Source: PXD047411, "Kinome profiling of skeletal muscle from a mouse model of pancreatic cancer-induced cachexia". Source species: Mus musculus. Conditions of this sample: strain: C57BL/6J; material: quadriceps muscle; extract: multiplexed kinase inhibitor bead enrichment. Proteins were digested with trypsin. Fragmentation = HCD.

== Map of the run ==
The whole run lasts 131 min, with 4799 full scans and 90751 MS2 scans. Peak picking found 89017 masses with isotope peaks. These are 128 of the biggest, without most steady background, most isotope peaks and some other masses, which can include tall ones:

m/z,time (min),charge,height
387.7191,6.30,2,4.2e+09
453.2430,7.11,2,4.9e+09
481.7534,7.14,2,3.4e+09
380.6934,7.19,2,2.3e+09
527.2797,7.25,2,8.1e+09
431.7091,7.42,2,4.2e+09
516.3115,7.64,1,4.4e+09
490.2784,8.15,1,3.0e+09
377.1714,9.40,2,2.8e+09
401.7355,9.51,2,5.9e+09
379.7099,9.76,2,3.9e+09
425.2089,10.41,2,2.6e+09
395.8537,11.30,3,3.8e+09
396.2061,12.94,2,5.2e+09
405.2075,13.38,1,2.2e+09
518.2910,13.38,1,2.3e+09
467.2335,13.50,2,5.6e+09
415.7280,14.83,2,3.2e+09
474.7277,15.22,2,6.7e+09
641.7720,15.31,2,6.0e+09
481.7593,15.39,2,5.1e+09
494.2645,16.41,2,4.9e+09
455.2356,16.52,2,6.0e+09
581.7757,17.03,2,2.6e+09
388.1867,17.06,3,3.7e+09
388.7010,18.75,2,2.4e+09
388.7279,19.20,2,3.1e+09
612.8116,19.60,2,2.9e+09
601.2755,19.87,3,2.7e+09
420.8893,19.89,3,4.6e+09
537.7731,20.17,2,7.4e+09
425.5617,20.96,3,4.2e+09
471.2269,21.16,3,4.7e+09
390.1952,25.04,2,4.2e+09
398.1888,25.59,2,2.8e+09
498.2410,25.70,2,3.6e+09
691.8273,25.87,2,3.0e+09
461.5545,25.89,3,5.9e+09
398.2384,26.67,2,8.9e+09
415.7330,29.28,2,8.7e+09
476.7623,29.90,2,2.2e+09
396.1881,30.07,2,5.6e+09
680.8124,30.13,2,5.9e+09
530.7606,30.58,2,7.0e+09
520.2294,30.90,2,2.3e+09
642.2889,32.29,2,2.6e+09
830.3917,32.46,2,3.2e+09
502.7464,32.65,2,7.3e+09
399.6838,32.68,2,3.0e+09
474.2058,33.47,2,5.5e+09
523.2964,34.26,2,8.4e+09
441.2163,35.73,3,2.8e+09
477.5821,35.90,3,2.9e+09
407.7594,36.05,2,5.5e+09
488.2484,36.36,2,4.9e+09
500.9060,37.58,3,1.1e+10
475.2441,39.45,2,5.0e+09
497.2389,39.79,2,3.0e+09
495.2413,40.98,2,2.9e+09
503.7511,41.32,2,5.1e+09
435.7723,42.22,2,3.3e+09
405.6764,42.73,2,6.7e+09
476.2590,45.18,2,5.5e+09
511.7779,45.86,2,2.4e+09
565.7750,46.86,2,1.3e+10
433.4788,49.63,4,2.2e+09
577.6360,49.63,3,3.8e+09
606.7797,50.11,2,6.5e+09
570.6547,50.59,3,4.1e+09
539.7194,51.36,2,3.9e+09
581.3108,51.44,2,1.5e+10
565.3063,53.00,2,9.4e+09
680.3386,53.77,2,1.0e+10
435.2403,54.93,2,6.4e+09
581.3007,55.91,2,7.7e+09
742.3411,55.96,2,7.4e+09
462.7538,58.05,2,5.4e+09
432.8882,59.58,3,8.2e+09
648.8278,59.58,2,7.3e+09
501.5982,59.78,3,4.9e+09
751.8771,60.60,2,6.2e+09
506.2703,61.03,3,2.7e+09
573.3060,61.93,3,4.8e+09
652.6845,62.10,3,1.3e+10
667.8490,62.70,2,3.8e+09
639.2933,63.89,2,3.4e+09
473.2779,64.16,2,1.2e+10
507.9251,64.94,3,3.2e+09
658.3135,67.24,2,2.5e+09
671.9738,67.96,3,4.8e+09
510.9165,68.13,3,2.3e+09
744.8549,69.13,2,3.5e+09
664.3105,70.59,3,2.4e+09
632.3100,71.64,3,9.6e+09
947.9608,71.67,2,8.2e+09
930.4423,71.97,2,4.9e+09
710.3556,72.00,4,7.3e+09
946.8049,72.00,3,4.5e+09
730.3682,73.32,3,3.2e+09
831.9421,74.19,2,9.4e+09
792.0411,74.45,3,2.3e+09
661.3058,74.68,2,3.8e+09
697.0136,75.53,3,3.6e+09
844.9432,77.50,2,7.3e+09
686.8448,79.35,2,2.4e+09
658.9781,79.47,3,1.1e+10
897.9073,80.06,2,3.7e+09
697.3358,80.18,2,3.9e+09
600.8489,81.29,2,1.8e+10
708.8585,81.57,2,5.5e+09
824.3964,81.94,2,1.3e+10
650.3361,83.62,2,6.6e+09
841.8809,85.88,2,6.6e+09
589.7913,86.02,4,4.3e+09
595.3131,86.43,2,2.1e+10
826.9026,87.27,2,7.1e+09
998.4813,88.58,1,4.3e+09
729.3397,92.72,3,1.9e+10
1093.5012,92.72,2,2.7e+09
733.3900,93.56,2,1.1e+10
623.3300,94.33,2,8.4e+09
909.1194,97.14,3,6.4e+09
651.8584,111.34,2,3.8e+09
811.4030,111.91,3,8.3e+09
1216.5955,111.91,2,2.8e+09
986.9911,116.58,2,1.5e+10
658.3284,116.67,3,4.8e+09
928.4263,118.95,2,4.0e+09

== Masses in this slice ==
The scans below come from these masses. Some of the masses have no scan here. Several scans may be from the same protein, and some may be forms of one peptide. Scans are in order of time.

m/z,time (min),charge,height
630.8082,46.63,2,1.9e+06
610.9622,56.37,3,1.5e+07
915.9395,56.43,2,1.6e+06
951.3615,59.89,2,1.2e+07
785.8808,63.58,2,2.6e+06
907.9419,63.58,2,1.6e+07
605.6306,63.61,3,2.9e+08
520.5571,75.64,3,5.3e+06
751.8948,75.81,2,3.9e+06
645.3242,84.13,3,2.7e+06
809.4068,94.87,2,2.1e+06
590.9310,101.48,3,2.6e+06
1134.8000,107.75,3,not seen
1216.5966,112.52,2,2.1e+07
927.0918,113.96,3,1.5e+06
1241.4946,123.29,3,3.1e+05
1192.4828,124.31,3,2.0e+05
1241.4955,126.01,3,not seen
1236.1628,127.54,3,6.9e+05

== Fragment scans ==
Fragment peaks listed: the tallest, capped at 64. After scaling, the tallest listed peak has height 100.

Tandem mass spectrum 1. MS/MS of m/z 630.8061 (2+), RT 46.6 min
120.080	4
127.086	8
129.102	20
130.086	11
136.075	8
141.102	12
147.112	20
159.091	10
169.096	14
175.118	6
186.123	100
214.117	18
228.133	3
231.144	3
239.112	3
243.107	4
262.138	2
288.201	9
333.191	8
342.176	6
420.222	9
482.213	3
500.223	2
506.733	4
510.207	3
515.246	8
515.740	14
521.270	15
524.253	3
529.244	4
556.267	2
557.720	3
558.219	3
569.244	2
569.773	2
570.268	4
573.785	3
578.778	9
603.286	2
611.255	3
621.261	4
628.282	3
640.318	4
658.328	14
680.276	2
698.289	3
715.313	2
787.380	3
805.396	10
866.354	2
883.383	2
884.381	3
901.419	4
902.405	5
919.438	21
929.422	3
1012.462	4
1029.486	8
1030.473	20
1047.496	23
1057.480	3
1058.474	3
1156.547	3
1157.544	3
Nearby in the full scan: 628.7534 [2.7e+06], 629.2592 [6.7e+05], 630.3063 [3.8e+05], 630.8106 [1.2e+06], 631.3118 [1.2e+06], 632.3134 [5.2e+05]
ID: NVQNFHTSWK (prob. 99%)
From: Alpha-actinin-3 (Actn3, O88990)
Assigned peaks:
147.11  y1
333.19  y2
420.22  y3
521.27  y4
658.33  y5
805.40  y6
919.44  y7
1047.50  y8
524.25  y8(2+)
573.79  y9(2+)
214.12  b2
342.18  b3
603.29  b5
129.10  y1-H2O
130.09  y1-NH3
640.32  y5-H2O
787.38  y6-H2O
901.42  y7-H2O
902.41  y7-NH3
1029.49  y8-H2O
1030.47  y8-NH3
515.25  y8-H2O(2+)
515.74  y8-NH3(2+)
186.12  a2
228.13  internal VQ
239.11  internal HT
243.11  internal QN
500.22  internal NFHT
120.08  immonium F
159.09  immonium W

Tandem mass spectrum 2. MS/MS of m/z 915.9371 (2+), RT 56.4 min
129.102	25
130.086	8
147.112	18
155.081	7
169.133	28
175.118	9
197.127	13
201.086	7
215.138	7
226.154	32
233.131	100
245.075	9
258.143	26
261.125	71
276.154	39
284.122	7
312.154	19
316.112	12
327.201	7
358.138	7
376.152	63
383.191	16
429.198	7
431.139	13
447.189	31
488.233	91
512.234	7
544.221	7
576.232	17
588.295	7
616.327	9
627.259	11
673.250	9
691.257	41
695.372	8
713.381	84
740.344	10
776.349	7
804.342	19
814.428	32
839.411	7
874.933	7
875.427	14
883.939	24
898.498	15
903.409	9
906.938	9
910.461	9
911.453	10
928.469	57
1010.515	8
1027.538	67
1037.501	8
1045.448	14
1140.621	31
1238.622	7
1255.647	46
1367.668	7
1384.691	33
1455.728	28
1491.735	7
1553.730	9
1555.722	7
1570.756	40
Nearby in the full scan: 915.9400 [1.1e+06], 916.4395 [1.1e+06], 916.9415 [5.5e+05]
ID: M[Oxidation]LDAEDIVNTPKPDEK (prob. 99%)
From: Alpha-actinin-3 (Actn3, O88990)
Assigned peaks:
147.11  y1
276.15  y2
488.23  y4
616.33  y5
713.38  y6
814.43  y7
928.47  y8
1027.54  y9
1140.62  y10
1255.65  y11
1384.69  y12
1455.73  y13
1570.76  y14
261.13  b2
376.15  b3
447.19  b4
576.23  b5
691.26  b6
804.34  b7
903.41  b8
1555.72  b14
129.10  y1-H2O
130.09  y1-NH3
258.14  y2-H2O
695.37  y6-H2O
910.46  y8-H2O
1010.52  y9-NH3
1238.62  y11-NH3
1367.67  y12-NH3
1553.73  y14-NH3
197.13  b2-CH4SO
312.15  b3-CH4SO
358.14  b3-H2O
383.19  b4-CH4SO
512.23  b5-CH4SO
627.26  b6-CH4SO
673.25  b6-H2O
740.34  b7-CH4SO
839.41  b8-CH4SO
1491.74  b14-CH4SO
233.13  a2
776.35  a7
883.94  parent-CH4SO(2+)
906.94  parent-H2O(2+)
201.09  internal AE
226.15  internal PK
245.08  internal ED
316.11  internal DAE
327.20  internal IVN
429.20  internal LDAE
431.14  internal DAED

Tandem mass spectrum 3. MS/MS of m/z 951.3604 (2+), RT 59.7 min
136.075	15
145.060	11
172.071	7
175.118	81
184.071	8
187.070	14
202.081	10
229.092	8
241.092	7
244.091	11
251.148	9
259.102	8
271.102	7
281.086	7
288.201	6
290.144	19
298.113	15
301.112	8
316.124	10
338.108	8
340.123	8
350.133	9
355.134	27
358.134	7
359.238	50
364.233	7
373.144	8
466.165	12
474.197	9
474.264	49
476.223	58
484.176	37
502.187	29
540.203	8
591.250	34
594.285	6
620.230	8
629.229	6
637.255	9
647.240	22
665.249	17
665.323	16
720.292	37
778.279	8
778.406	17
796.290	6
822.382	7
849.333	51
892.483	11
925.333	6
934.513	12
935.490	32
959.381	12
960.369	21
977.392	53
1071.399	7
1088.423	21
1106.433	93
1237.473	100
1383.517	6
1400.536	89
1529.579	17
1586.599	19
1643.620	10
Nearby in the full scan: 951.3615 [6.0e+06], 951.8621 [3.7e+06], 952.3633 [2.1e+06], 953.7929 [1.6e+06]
ID: SGGGGGEYMEQEEDWDR (prob. 99%)
From: Alpha-actinin-3 (Actn3, O88990)
Assigned peaks:
175.12  y1
290.14  y2
476.22  y3
591.25  y4
720.29  y5
849.33  y6
977.39  y7
1106.43  y8
1237.47  y9
1400.54  y10
1529.58  y11
1586.60  y12
1643.62  y13
145.06  b2
202.08  b3
259.10  b4
316.12  b5
373.14  b6
502.19  b7
665.25  b8
796.29  b9
925.33  b10
959.38  y7-H2O
960.37  y7-NH3
1088.42  y8-H2O
1383.52  y10-NH3
184.07  b3-H2O
241.09  b4-H2O
298.11  b5-H2O
355.13  b6-H2O
484.18  b7-H2O
647.24  b8-H2O
778.28  b9-H2O
637.26  a8
172.07  internal GGG
187.07  internal GE
229.09  internal GGGG
244.09  internal GGE
301.11  internal GGGE
350.13  internal GEY
136.08  immonium Y

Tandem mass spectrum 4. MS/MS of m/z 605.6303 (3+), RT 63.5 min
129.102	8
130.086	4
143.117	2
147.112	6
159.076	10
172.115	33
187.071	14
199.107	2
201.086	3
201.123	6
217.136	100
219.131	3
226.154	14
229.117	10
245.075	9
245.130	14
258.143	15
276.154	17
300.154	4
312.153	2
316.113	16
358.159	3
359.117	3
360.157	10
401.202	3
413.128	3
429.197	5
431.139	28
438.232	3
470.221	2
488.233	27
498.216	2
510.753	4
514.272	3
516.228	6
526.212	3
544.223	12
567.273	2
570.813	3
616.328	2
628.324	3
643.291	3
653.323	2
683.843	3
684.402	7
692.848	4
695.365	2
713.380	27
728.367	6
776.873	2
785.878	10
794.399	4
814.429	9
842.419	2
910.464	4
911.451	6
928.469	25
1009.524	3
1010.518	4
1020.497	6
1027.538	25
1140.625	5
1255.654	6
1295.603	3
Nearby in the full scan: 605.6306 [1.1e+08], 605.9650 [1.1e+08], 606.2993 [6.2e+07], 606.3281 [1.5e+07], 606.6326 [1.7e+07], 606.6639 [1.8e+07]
Relative to scan 2, this peptide measures about 15.99 Da lighter. The peaks in common include that scan's y4, y5, y6, y7, y8, y9, y10 and y11. Shifted by that mass: that scan's b2 to 245.13, b3 to 360.16.
ID: MLDAEDIVNTPKPDEK (prob. 99%)
From: Alpha-actinin-3 (Actn3, O88990)
Assigned peaks:
147.11  y1
276.15  y2
488.23  y4
616.33  y5
713.38  y6
814.43  y7
928.47  y8
1027.54  y9
514.27  y9(2+)
1140.63  y10
570.81  y10(2+)
1255.65  y11
628.32  y11(2+)
692.85  y12(2+)
728.37  y13(2+)
785.88  y14(2+)
842.42  y15(2+)
245.13  b2
360.16  b3
129.10  y1-H2O
130.09  y1-NH3
258.14  y2-H2O
470.22  y4-H2O
300.15  y5-NH3(2+)
695.37  y6-H2O
910.46  y8-H2O
911.45  y8-NH3
1009.52  y9-H2O
1010.52  y9-NH3
683.84  y12-H2O(2+)
776.87  y14-H2O(2+)
217.14  a2
159.08  internal DA-CO
187.07  internal DA
199.11  internal TP
201.09  internal AE
201.12  internal LD-CO
226.15  internal PK
229.12  internal LD
245.08  internal ED
316.11  internal DAE
358.16  internal EDI
429.20  internal LDAE
431.14  internal DAED
438.23  internal PKPD
567.27  internal PKPDE

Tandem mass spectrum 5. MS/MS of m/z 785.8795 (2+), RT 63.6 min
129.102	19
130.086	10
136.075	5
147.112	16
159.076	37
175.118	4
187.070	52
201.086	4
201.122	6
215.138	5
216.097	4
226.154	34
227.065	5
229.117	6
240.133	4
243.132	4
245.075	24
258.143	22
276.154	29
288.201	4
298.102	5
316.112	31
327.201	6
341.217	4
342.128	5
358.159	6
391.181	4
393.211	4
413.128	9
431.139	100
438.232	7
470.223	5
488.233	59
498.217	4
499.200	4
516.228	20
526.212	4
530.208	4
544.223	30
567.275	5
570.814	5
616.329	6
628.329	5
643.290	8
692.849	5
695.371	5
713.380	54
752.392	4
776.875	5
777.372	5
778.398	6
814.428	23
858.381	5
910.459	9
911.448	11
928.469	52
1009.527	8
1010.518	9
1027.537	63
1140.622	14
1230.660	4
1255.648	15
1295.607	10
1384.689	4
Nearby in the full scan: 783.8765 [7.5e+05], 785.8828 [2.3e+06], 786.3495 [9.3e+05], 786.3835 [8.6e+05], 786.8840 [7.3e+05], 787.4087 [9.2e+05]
Relative to scan 4, the neutral mass is about 244.12 Da lighter. The two peak together, so the shorter may have broken off the longer in the ion source. The peaks in common include scan 4's y7, y8, y9, y10, y10(2+), y11, y11(2+) and y12(2+).
ID: DAEDIVNTPKPDEK (prob. 99%)
From: Alpha-actinin-3 (Actn3, O88990)
Assigned peaks:
147.11  y1
276.15  y2
391.18  y3
488.23  y4
616.33  y5
713.38  y6
814.43  y7
928.47  y8
1027.54  y9
1140.62  y10
570.81  y10(2+)
1255.65  y11
628.33  y11(2+)
1384.69  y12
692.85  y12(2+)
187.07  b2
316.11  b3
431.14  b4
544.22  b5
643.29  b6
858.38  b8
1295.61  b12
129.10  y1-H2O
130.09  y1-NH3
258.14  y2-H2O
470.22  y4-H2O
695.37  y6-H2O
910.46  y8-H2O
911.45  y8-NH3
1009.53  y9-H2O
1010.52  y9-NH3
298.10  b3-H2O
413.13  b4-H2O
526.21  b5-H2O
159.08  a2
516.23  a5
776.88  parent-H2O(2+)
777.37  parent-NH3(2+)
201.09  internal AE
201.12  internal DI-CO
216.10  internal NT
226.15  internal PK
227.07  internal ED-H2O
229.12  internal DI
245.08  internal ED
327.20  internal IVN
342.13  internal PDE
358.16  internal EDI
438.23  internal PKPD
567.28  internal PKPDE

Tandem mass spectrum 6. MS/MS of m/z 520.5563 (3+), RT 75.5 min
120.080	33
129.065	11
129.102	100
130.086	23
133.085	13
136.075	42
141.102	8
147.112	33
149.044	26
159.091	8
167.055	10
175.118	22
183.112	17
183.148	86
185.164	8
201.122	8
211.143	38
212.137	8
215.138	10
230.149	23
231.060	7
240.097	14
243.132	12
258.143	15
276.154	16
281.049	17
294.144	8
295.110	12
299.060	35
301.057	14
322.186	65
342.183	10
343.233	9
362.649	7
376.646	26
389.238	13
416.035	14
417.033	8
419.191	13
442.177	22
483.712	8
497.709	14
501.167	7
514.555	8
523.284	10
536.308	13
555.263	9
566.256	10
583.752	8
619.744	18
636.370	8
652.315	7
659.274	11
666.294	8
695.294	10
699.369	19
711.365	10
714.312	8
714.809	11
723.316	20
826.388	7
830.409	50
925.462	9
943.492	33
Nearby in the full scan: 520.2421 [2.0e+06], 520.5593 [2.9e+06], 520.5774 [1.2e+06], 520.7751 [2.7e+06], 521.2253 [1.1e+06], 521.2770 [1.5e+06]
ID: AGTQIENIEEDFR with a calcium ion in place of two protons (+37.947 Da) (unlocalised) (prob. 40%)
From: Alpha-actinin-3 (Actn3, O88990) (or a close relative), if the peptide is right
Assigned peaks:
175.12  y1
322.19  y2
566.26  y4
695.29  y5
129.07  b2
514.56  parent-H2O(3+)
120.08  immonium F

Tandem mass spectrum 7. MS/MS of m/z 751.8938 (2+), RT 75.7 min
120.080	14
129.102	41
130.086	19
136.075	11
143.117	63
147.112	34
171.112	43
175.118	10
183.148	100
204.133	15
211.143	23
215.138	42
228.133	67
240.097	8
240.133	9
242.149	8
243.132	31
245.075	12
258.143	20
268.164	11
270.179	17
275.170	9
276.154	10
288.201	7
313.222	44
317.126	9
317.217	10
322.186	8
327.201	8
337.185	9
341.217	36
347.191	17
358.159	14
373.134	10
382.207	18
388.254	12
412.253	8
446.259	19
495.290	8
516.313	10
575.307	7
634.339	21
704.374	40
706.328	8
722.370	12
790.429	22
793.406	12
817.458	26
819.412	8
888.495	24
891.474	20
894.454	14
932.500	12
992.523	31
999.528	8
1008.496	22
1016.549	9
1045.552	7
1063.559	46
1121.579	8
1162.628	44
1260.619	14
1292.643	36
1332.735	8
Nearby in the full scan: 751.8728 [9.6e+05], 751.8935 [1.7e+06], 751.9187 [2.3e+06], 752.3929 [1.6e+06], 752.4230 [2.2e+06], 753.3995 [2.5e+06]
ID: PIGNLNTAFEVAEK (prob. 99%)
From: Alpha-actinin-3 (Actn3, O88990)
Assigned peaks:
147.11  y1
276.15  y2
347.19  y3
446.26  y4
575.31  y5
722.37  y6
793.41  y7
894.45  y8
1008.50  y9
1121.58  y10
1292.64  y12
211.14  b2
268.16  b3
382.21  b4
495.29  b5
129.10  y1-H2O
130.09  y1-NH3
258.14  y2-H2O
183.15  a2
120.08  immonium F

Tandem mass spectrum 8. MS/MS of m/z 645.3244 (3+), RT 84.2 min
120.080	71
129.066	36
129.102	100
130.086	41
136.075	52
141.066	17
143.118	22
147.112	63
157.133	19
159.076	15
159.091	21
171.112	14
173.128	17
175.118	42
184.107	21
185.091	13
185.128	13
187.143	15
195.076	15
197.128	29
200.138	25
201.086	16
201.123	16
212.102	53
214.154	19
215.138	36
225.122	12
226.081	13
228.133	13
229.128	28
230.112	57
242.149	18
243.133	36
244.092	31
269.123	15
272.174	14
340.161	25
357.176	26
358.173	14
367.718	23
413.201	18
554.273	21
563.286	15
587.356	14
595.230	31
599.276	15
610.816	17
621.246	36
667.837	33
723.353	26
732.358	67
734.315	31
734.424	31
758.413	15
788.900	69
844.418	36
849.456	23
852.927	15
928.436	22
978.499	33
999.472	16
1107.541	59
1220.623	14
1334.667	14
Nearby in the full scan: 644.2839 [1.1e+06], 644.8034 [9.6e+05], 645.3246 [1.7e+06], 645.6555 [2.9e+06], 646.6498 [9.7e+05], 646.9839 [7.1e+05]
ID: AGTQIENIEEDFRNGLK (prob. 99%)
From: Alpha-actinin-3 (Actn3, O88990) (or a close relative)
Assigned peaks:
147.11  y1
587.36  y5
734.42  y6
367.72  y6(2+)
849.46  y7
978.50  y8
1107.54  y9
554.27  y9(2+)
1220.62  y10
610.82  y10(2+)
1334.67  y11
667.84  y11(2+)
732.36  y12(2+)
788.90  y13(2+)
852.93  y14(2+)
129.07  b2
230.11  b3
358.17  b4
129.10  y1-H2O
130.09  y1-NH3
723.35  y12-H2O(2+)
844.42  y14-NH3(2+)
212.10  b3-H2O
340.16  b4-H2O
141.07  internal GT-H2O
143.12  internal GL-CO
159.08  internal GT
171.11  internal GL
200.14  internal NI-CO
214.15  internal QI-CO
215.14  internal IE-CO
225.12  internal IE-H2O
226.08  internal EN-H2O
228.13  internal NI
242.15  internal QI
243.13  internal IE
244.09  internal EN
357.18  internal IEN
120.08  immonium F

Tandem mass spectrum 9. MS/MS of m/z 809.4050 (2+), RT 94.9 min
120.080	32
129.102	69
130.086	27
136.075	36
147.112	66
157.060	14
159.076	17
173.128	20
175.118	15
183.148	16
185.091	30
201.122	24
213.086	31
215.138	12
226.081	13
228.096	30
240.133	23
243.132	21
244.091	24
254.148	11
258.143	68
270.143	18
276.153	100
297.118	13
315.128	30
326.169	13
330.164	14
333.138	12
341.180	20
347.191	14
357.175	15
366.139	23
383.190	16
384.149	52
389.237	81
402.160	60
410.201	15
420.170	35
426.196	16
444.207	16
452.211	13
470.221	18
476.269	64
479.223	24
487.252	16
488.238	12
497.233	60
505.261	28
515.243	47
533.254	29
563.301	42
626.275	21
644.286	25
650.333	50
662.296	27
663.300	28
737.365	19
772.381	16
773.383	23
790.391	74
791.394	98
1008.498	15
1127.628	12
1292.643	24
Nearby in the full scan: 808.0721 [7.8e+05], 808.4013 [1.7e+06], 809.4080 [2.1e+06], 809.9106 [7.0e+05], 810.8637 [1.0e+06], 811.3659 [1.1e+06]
Compared with scan 7, this peptide measures about 115.02 Da heavier. Recurring here: scan 7's y1, y2, y3, y9 and y12. Moved by the same mass: scan 7's b2 to 326.17 (b3 here), b3 to 383.19 (b4 here), b4 to 497.23 (b5 here).
ID: DPIGNLNTAFEVAEK (prob. 99%)
From: Alpha-actinin-3 (Actn3, O88990)
Assigned peaks:
147.11  y1
276.15  y2
347.19  y3
1008.50  y9
1292.64  y12
213.09  b2
326.17  b3
383.19  b4
497.23  b5
129.10  y1-H2O
130.09  y1-NH3
258.14  y2-H2O
330.16  y3-NH3
479.22  b5-H2O
185.09  a2
120.08  immonium F

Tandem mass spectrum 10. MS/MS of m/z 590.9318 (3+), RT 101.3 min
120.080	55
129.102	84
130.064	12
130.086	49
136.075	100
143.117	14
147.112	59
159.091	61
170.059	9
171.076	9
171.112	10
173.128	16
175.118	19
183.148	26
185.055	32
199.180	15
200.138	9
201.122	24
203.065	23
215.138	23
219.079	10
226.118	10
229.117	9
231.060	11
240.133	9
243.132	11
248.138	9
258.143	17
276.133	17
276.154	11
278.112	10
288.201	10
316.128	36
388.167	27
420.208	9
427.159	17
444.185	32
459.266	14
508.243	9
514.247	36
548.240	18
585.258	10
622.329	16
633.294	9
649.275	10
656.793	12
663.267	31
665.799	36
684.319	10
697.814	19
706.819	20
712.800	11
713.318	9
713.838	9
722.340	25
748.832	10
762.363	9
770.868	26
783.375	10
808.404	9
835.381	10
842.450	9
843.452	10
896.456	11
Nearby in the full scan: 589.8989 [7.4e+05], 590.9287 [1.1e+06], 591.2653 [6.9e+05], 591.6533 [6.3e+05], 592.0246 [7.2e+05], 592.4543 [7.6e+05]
ID: DDPIGNLNTAFEVAEK plus a calcium ion in place of two protons (+37.947 Da), site not determined (prob. 40%)
From: Alpha-actinin-3 (Actn3, O88990), if the peptide is right
Assigned peaks:
147.11  y1
276.15  y2
665.80  y12(2+)
722.34  y13(2+)
770.87  y14(2+)
514.25  y14(3+)
231.06  b2
129.10  y1-H2O
130.09  y1-NH3
258.14  y2-H2O
656.79  y12-H2O(2+)
203.07  a2
585.26  parent-NH3(3+)
120.08  immonium F

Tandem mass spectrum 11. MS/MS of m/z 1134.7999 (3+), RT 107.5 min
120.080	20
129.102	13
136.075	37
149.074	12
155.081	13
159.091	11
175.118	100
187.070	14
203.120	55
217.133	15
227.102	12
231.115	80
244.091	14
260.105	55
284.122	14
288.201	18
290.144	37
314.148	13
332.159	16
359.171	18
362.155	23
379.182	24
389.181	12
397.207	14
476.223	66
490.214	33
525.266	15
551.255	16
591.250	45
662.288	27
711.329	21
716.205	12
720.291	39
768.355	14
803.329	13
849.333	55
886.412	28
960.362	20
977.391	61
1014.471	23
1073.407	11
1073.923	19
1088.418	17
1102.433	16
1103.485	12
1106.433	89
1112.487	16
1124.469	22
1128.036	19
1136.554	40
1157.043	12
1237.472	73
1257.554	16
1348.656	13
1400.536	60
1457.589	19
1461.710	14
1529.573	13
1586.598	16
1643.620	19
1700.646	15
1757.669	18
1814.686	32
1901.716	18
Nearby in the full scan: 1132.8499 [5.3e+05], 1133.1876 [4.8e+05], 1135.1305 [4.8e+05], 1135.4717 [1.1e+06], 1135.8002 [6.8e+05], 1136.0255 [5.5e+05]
Compared with scan 3, this peptide measures about 1500.67 Da heavier. Recurring here: scan 3's y6, y7, y8, y9, y10, y11, y12 and y13.
ID: MVMQPEGLGAGEGPFSGGGGGEYMEQEEDWDR (prob. 99%)
From: Alpha-actinin-3 (Actn3, O88990)
Assigned peaks:
175.12  y1
290.14  y2
476.22  y3
591.25  y4
720.29  y5
849.33  y6
977.39  y7
1106.43  y8
1237.47  y9
1400.54  y10
1529.57  y11
1586.60  y12
1643.62  y13
1700.65  y14
1757.67  y15
1814.69  y16
1901.72  y17
231.12  b2
362.16  b3
490.21  b4
886.41  b8
1014.47  b10
1257.55  b13
960.36  y7-NH3
1088.42  y8-H2O
203.12  a2
155.08  internal GP
187.07  internal EG
227.10  internal PE
244.09  internal GEG
260.11  internal MQ
284.12  internal PEG
314.15  internal PFS-H2O
332.16  internal PFS
359.17  internal VMQ
389.18  internal GPFS
397.21  internal PEGL
525.27  internal PEGLGA
120.08  immonium F
136.08  immonium Y
159.09  immonium W

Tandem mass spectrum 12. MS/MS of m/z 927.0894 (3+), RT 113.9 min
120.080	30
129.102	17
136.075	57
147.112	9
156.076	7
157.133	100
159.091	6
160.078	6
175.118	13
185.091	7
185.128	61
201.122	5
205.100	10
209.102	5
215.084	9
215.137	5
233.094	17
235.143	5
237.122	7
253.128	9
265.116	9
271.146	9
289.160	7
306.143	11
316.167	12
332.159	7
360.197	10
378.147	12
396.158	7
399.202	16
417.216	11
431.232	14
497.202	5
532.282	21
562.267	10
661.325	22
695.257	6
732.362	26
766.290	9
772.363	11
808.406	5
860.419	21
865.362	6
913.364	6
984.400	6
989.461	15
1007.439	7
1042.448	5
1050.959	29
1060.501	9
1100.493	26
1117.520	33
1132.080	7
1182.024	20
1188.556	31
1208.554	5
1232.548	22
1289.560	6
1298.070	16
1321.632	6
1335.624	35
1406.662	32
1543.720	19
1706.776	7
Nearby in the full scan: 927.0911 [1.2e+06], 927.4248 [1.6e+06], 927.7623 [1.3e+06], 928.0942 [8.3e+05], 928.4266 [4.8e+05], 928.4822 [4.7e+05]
ID: AIMTYVSC[Carbamidomethyl]FYHAFAGAEQAETAANR (prob. 99%)
From: Alpha-actinin-3 (Actn3, O88990) (or a close relative)
Assigned peaks:
175.12  y1
289.16  y2
360.20  y3
431.23  y4
532.28  y5
661.33  y6
732.36  y7
860.42  y8
989.46  y9
1060.50  y10
1117.52  y11
1188.56  y12
1335.62  y13
1406.66  y14
1543.72  y15
772.36  y15(2+)
1706.78  y16
1007.44  y18(2+)
1050.96  y19(2+)
1100.49  y20(2+)
1182.02  y21(2+)
1232.55  y22(2+)
1298.07  y23(2+)
185.13  b2
316.17  b3
417.22  b4
1042.45  y19-NH3(2+)
1289.56  y23-NH3(2+)
399.20  b4-H2O
562.27  b5-H2O
157.13  a2
205.10  internal MT-CO
209.10  internal HA
215.08  internal MT-H2O
233.09  internal MT
237.12  internal TY-CO
265.12  internal TY
378.15  internal MTY-H2O
396.16  internal MTY
120.08  immonium F
136.08  immonium Y

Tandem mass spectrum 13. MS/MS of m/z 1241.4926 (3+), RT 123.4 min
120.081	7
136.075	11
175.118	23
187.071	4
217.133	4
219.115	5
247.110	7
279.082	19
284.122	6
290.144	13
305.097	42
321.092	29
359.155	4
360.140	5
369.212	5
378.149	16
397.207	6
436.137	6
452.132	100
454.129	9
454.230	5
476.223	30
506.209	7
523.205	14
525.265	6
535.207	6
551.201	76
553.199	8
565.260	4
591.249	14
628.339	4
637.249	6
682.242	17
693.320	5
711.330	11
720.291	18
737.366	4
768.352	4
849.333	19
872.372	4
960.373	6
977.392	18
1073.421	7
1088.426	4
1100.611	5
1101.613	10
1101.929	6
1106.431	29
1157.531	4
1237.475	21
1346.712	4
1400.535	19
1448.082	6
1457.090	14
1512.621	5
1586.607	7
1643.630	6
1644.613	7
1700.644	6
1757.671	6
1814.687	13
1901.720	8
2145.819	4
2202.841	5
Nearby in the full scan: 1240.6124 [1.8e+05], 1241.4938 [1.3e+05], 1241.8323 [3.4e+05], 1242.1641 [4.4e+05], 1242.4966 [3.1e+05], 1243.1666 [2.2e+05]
ID: [Acetyl]-MM[Oxidation]MVMQPEGLGAGEGPFSGGGGGEYMEQEEDWDR (prob. 45%); alternatively [Acetyl]-M[Oxidation]MMVMQPEGLGAGEGPFSGGGGGEYMEQEEDWDR (prob. 35%); alternatively [Acetyl]-MMM[Oxidation]VMQPEGLGAGEGPFSGGGGGEYMEQEEDWDR (prob. 15%)
From: Alpha-actinin-3 (Actn3, O88990)
Assigned peaks (first sequence):
175.12  y1
290.14  y2
476.22  y3
591.25  y4
720.29  y5
849.33  y6
977.39  y7
1106.43  y8
1237.48  y9
1400.54  y10
1586.61  y12
1643.63  y13
1700.64  y14
1757.67  y15
1814.69  y16
1901.72  y17
2145.82  y19
1073.42  y19(2+)
2202.84  y20
1101.93  y20(2+)
1457.09  y28(2+)
321.09  b2
452.13  b3
551.20  b4
682.24  b5
960.37  y7-NH3
1088.43  y8-H2O
1448.08  y28-H2O(2+)
1512.62  y29-NH3(2+)
523.21  a4
187.07  internal EG
279.08  internal M[Oxidation]M
284.12  internal PEG
378.15  internal M[Oxidation]MV
397.21  internal PEGL
454.23  internal PEGLG
525.27  internal PEGLGA
120.08  immonium F
136.08  immonium Y

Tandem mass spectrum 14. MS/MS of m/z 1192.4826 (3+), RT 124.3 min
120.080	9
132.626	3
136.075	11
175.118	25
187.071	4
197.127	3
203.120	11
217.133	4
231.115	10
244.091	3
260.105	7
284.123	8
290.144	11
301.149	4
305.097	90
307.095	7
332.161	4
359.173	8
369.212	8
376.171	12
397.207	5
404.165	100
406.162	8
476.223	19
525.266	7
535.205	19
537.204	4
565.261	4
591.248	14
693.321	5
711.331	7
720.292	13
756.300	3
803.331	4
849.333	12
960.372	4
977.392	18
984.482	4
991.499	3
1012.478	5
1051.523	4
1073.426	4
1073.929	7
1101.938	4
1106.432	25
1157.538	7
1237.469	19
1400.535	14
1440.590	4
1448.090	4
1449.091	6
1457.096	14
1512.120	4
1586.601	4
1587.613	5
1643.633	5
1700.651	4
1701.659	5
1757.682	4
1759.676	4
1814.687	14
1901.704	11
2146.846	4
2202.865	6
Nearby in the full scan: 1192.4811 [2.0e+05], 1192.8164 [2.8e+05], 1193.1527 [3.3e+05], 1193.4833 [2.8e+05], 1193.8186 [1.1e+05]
Compared with scan 11, the neutral mass is about 173.05 Da heavier. Recurring here: scan 11's y8, y9, y10, y12, y13, y14, y16 and y17. Moved by the same mass: that scan's b2 to 404.17 (b3 here), b3 to 535.21 (b4 here).
ID: [Acetyl]-MMVMQPEGLGAGEGPFSGGGGGEYMEQEEDWDR (prob. 99%)
From: Alpha-actinin-3 (Actn3, O88990)
Assigned peaks:
175.12  y1
290.14  y2
476.22  y3
591.25  y4
720.29  y5
849.33  y6
977.39  y7
1106.43  y8
1237.47  y9
1400.54  y10
1586.60  y12
1643.63  y13
1700.65  y14
1814.69  y16
1901.70  y17
1073.43  y19(2+)
2202.87  y20
1101.94  y20(2+)
1457.10  y28(2+)
305.10  b2
404.17  b3
535.21  b4
960.37  y7-NH3
1448.09  y28-H2O(2+)
1512.12  y29-H2O(2+)
376.17  a3
187.07  internal EG
203.12  internal MV-CO
231.12  internal MV
244.09  internal GEG
260.11  internal MQ
284.12  internal PEG
332.16  internal PFS
359.17  internal VMQ
397.21  internal PEGL
525.27  internal PEGLGA
120.08  immonium F
136.08  immonium Y
1073.93  y19(2+) isotope
1587.61  y12 isotope
1701.66  y14 isotope

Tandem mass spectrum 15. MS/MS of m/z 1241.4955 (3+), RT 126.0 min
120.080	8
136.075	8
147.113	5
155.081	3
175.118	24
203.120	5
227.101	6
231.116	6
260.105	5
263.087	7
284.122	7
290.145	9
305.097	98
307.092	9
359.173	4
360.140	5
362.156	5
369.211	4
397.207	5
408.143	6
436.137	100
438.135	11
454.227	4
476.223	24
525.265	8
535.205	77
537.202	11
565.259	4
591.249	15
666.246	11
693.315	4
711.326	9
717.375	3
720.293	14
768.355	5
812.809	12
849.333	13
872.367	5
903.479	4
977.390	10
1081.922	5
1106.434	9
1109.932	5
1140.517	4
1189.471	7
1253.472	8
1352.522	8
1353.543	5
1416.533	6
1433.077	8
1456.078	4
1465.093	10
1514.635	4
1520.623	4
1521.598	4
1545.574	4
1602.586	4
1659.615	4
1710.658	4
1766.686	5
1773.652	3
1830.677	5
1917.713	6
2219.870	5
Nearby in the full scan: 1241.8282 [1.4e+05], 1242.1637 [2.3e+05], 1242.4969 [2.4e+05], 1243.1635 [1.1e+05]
Compared with scan 14, the neutral mass is about 147.04 Da heavier. The peaks in common include scan 14's y1, y2, y3, y4, y5, y6, y7 and y8.
ID: [Acetyl]-MMMVMQPEGLGAGEGPFSGGGGGEYM[Oxidation]EQEEDWDR (prob. 99%)
From: Alpha-actinin-3 (Actn3, O88990)
Assigned peaks:
175.12  y1
290.15  y2
476.22  y3
591.25  y4
720.29  y5
849.33  y6
977.39  y7
1106.43  y8
1253.47  y9
1416.53  y10
1545.57  y11
1602.59  y12
1659.62  y13
1773.65  y15
1830.68  y16
1917.71  y17
1109.93  y20(2+)
1465.09  y28(2+)
305.10  b2
436.14  b3
535.21  b4
666.25  b5
1189.47  y9-CH4SO
1456.08  y28-H2O(2+)
1766.69  y33-NH3(2+)
408.14  a3
155.08  internal GP
203.12  internal MV-CO
227.10  internal PE
231.12  internal MV
260.11  internal MQ
263.09  internal MM
284.12  internal PEG
359.17  internal VMQ
362.16  internal MMV
397.21  internal PEGL
454.23  internal PEGLG
525.27  internal PEGLGA
120.08  immonium F
136.08  immonium Y

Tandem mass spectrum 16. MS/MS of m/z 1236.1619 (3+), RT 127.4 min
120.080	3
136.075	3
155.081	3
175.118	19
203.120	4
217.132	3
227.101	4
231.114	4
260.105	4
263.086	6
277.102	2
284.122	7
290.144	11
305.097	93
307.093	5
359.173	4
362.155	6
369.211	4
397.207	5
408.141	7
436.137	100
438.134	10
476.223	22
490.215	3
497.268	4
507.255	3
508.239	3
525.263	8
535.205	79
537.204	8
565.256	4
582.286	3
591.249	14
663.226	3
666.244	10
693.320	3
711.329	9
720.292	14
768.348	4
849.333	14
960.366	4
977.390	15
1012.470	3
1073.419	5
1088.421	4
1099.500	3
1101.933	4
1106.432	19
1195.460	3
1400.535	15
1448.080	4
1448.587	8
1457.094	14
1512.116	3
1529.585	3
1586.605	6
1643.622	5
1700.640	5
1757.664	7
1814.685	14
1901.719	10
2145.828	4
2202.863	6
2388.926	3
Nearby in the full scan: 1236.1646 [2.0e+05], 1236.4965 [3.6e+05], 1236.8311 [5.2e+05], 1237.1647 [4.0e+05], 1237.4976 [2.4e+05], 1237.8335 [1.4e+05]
Against scan 15, this peptide measures about 16.00 Da lighter. Shared peaks include scan 15's y1, y2, y3, y4, y5, y6, y7 and y8. Moved by the same mass: that scan's y10 to 1400.54, y11 to 1529.59, y12 to 1586.61, y13 to 1643.62, y15 to 1757.66.
ID: [Acetyl]-MMMVMQPEGLGAGEGPFSGGGGGEYMEQEEDWDR (prob. 99%)
From: Alpha-actinin-3 (Actn3, O88990)
Assigned peaks:
175.12  y1
290.14  y2
476.22  y3
591.25  y4
720.29  y5
849.33  y6
977.39  y7
1106.43  y8
1400.54  y10
1529.59  y11
1586.61  y12
1643.62  y13
1700.64  y14
1757.66  y15
1814.69  y16
1901.72  y17
2145.83  y19
1073.42  y19(2+)
2202.86  y20
1101.93  y20(2+)
2388.93  y22
1457.09  y28(2+)
305.10  b2
436.14  b3
535.21  b4
666.24  b5
960.37  y7-NH3
1088.42  y8-H2O
1448.08  y28-H2O(2+)
1448.59  y28-NH3(2+)
1512.12  y29-H2O(2+)
277.10  a2
408.14  a3
155.08  internal GP
203.12  internal MV-CO
227.10  internal PE
231.11  internal MV
260.11  internal MQ
263.09  internal MM
284.12  internal PEG
359.17  internal VMQ
362.16  internal MMV
397.21  internal PEGL
490.22  internal MVMQ
525.26  internal PEGLGA
120.08  immonium F
136.08  immonium Y

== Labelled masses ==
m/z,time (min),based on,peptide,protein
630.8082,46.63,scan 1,NVQNFHTSWK,Actn3
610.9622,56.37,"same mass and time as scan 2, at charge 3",M[Oxidation]LDAEDIVNTPKPDEK,Actn3
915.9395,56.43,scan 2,M[Oxidation]LDAEDIVNTPKPDEK,Actn3
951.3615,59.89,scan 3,SGGGGGEYMEQEEDWDR,Actn3
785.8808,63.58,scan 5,DAEDIVNTPKPDEK,Actn3
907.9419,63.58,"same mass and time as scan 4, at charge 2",MLDAEDIVNTPKPDEK,Actn3
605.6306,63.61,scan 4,MLDAEDIVNTPKPDEK,Actn3
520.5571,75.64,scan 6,AGTQIENIEEDFR with a calcium ion in place of two protons (+37.947 Da); the site is not settled (only a guess),"Actn3 (or a close relative), if the peptide is right"
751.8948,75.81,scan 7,PIGNLNTAFEVAEK,Actn3
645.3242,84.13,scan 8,AGTQIENIEEDFRNGLK,Actn3 (or a close relative)
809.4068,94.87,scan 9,DPIGNLNTAFEVAEK,Actn3
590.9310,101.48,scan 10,DDPIGNLNTAFEVAEK with a calcium ion in place of two protons (+37.947 Da) (unlocalised) (only a guess),"Actn3, if the peptide is right"
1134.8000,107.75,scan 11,MVMQPEGLGAGEGPFSGGGGGEYMEQEEDWDR,Actn3
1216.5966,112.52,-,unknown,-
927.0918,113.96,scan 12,AIMTYVSC[Carbamidomethyl]FYHAFAGAEQAETAANR,Actn3 (or a close relative)
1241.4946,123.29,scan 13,[Acetyl]-MM[Oxidation]MVMQPEGLGAGEGPFSGGGGGEYMEQEEDWDR (site uncertain),Actn3
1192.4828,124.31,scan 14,[Acetyl]-MMVMQPEGLGAGEGPFSGGGGGEYMEQEEDWDR,Actn3
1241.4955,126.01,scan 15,[Acetyl]-MMMVMQPEGLGAGEGPFSGGGGGEYM[Oxidation]EQEEDWDR,Actn3
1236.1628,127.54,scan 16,[Acetyl]-MMMVMQPEGLGAGEGPFSGGGGGEYMEQEEDWDR,Actn3

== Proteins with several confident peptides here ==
- Scans 1, 2, 3, 4, 5, 7, 8, 9, 11, 12, 13, 14, 15 and 16: 11 peptides of Alpha-actinin-3 (Actn3, O88990). These scans cover residues 1-34, 61-77, 178-187, 213-227 and 234-274 of its 900 residues. 2 of the peptides could also come from a close relative. Scans 6 and 10 may belong here too.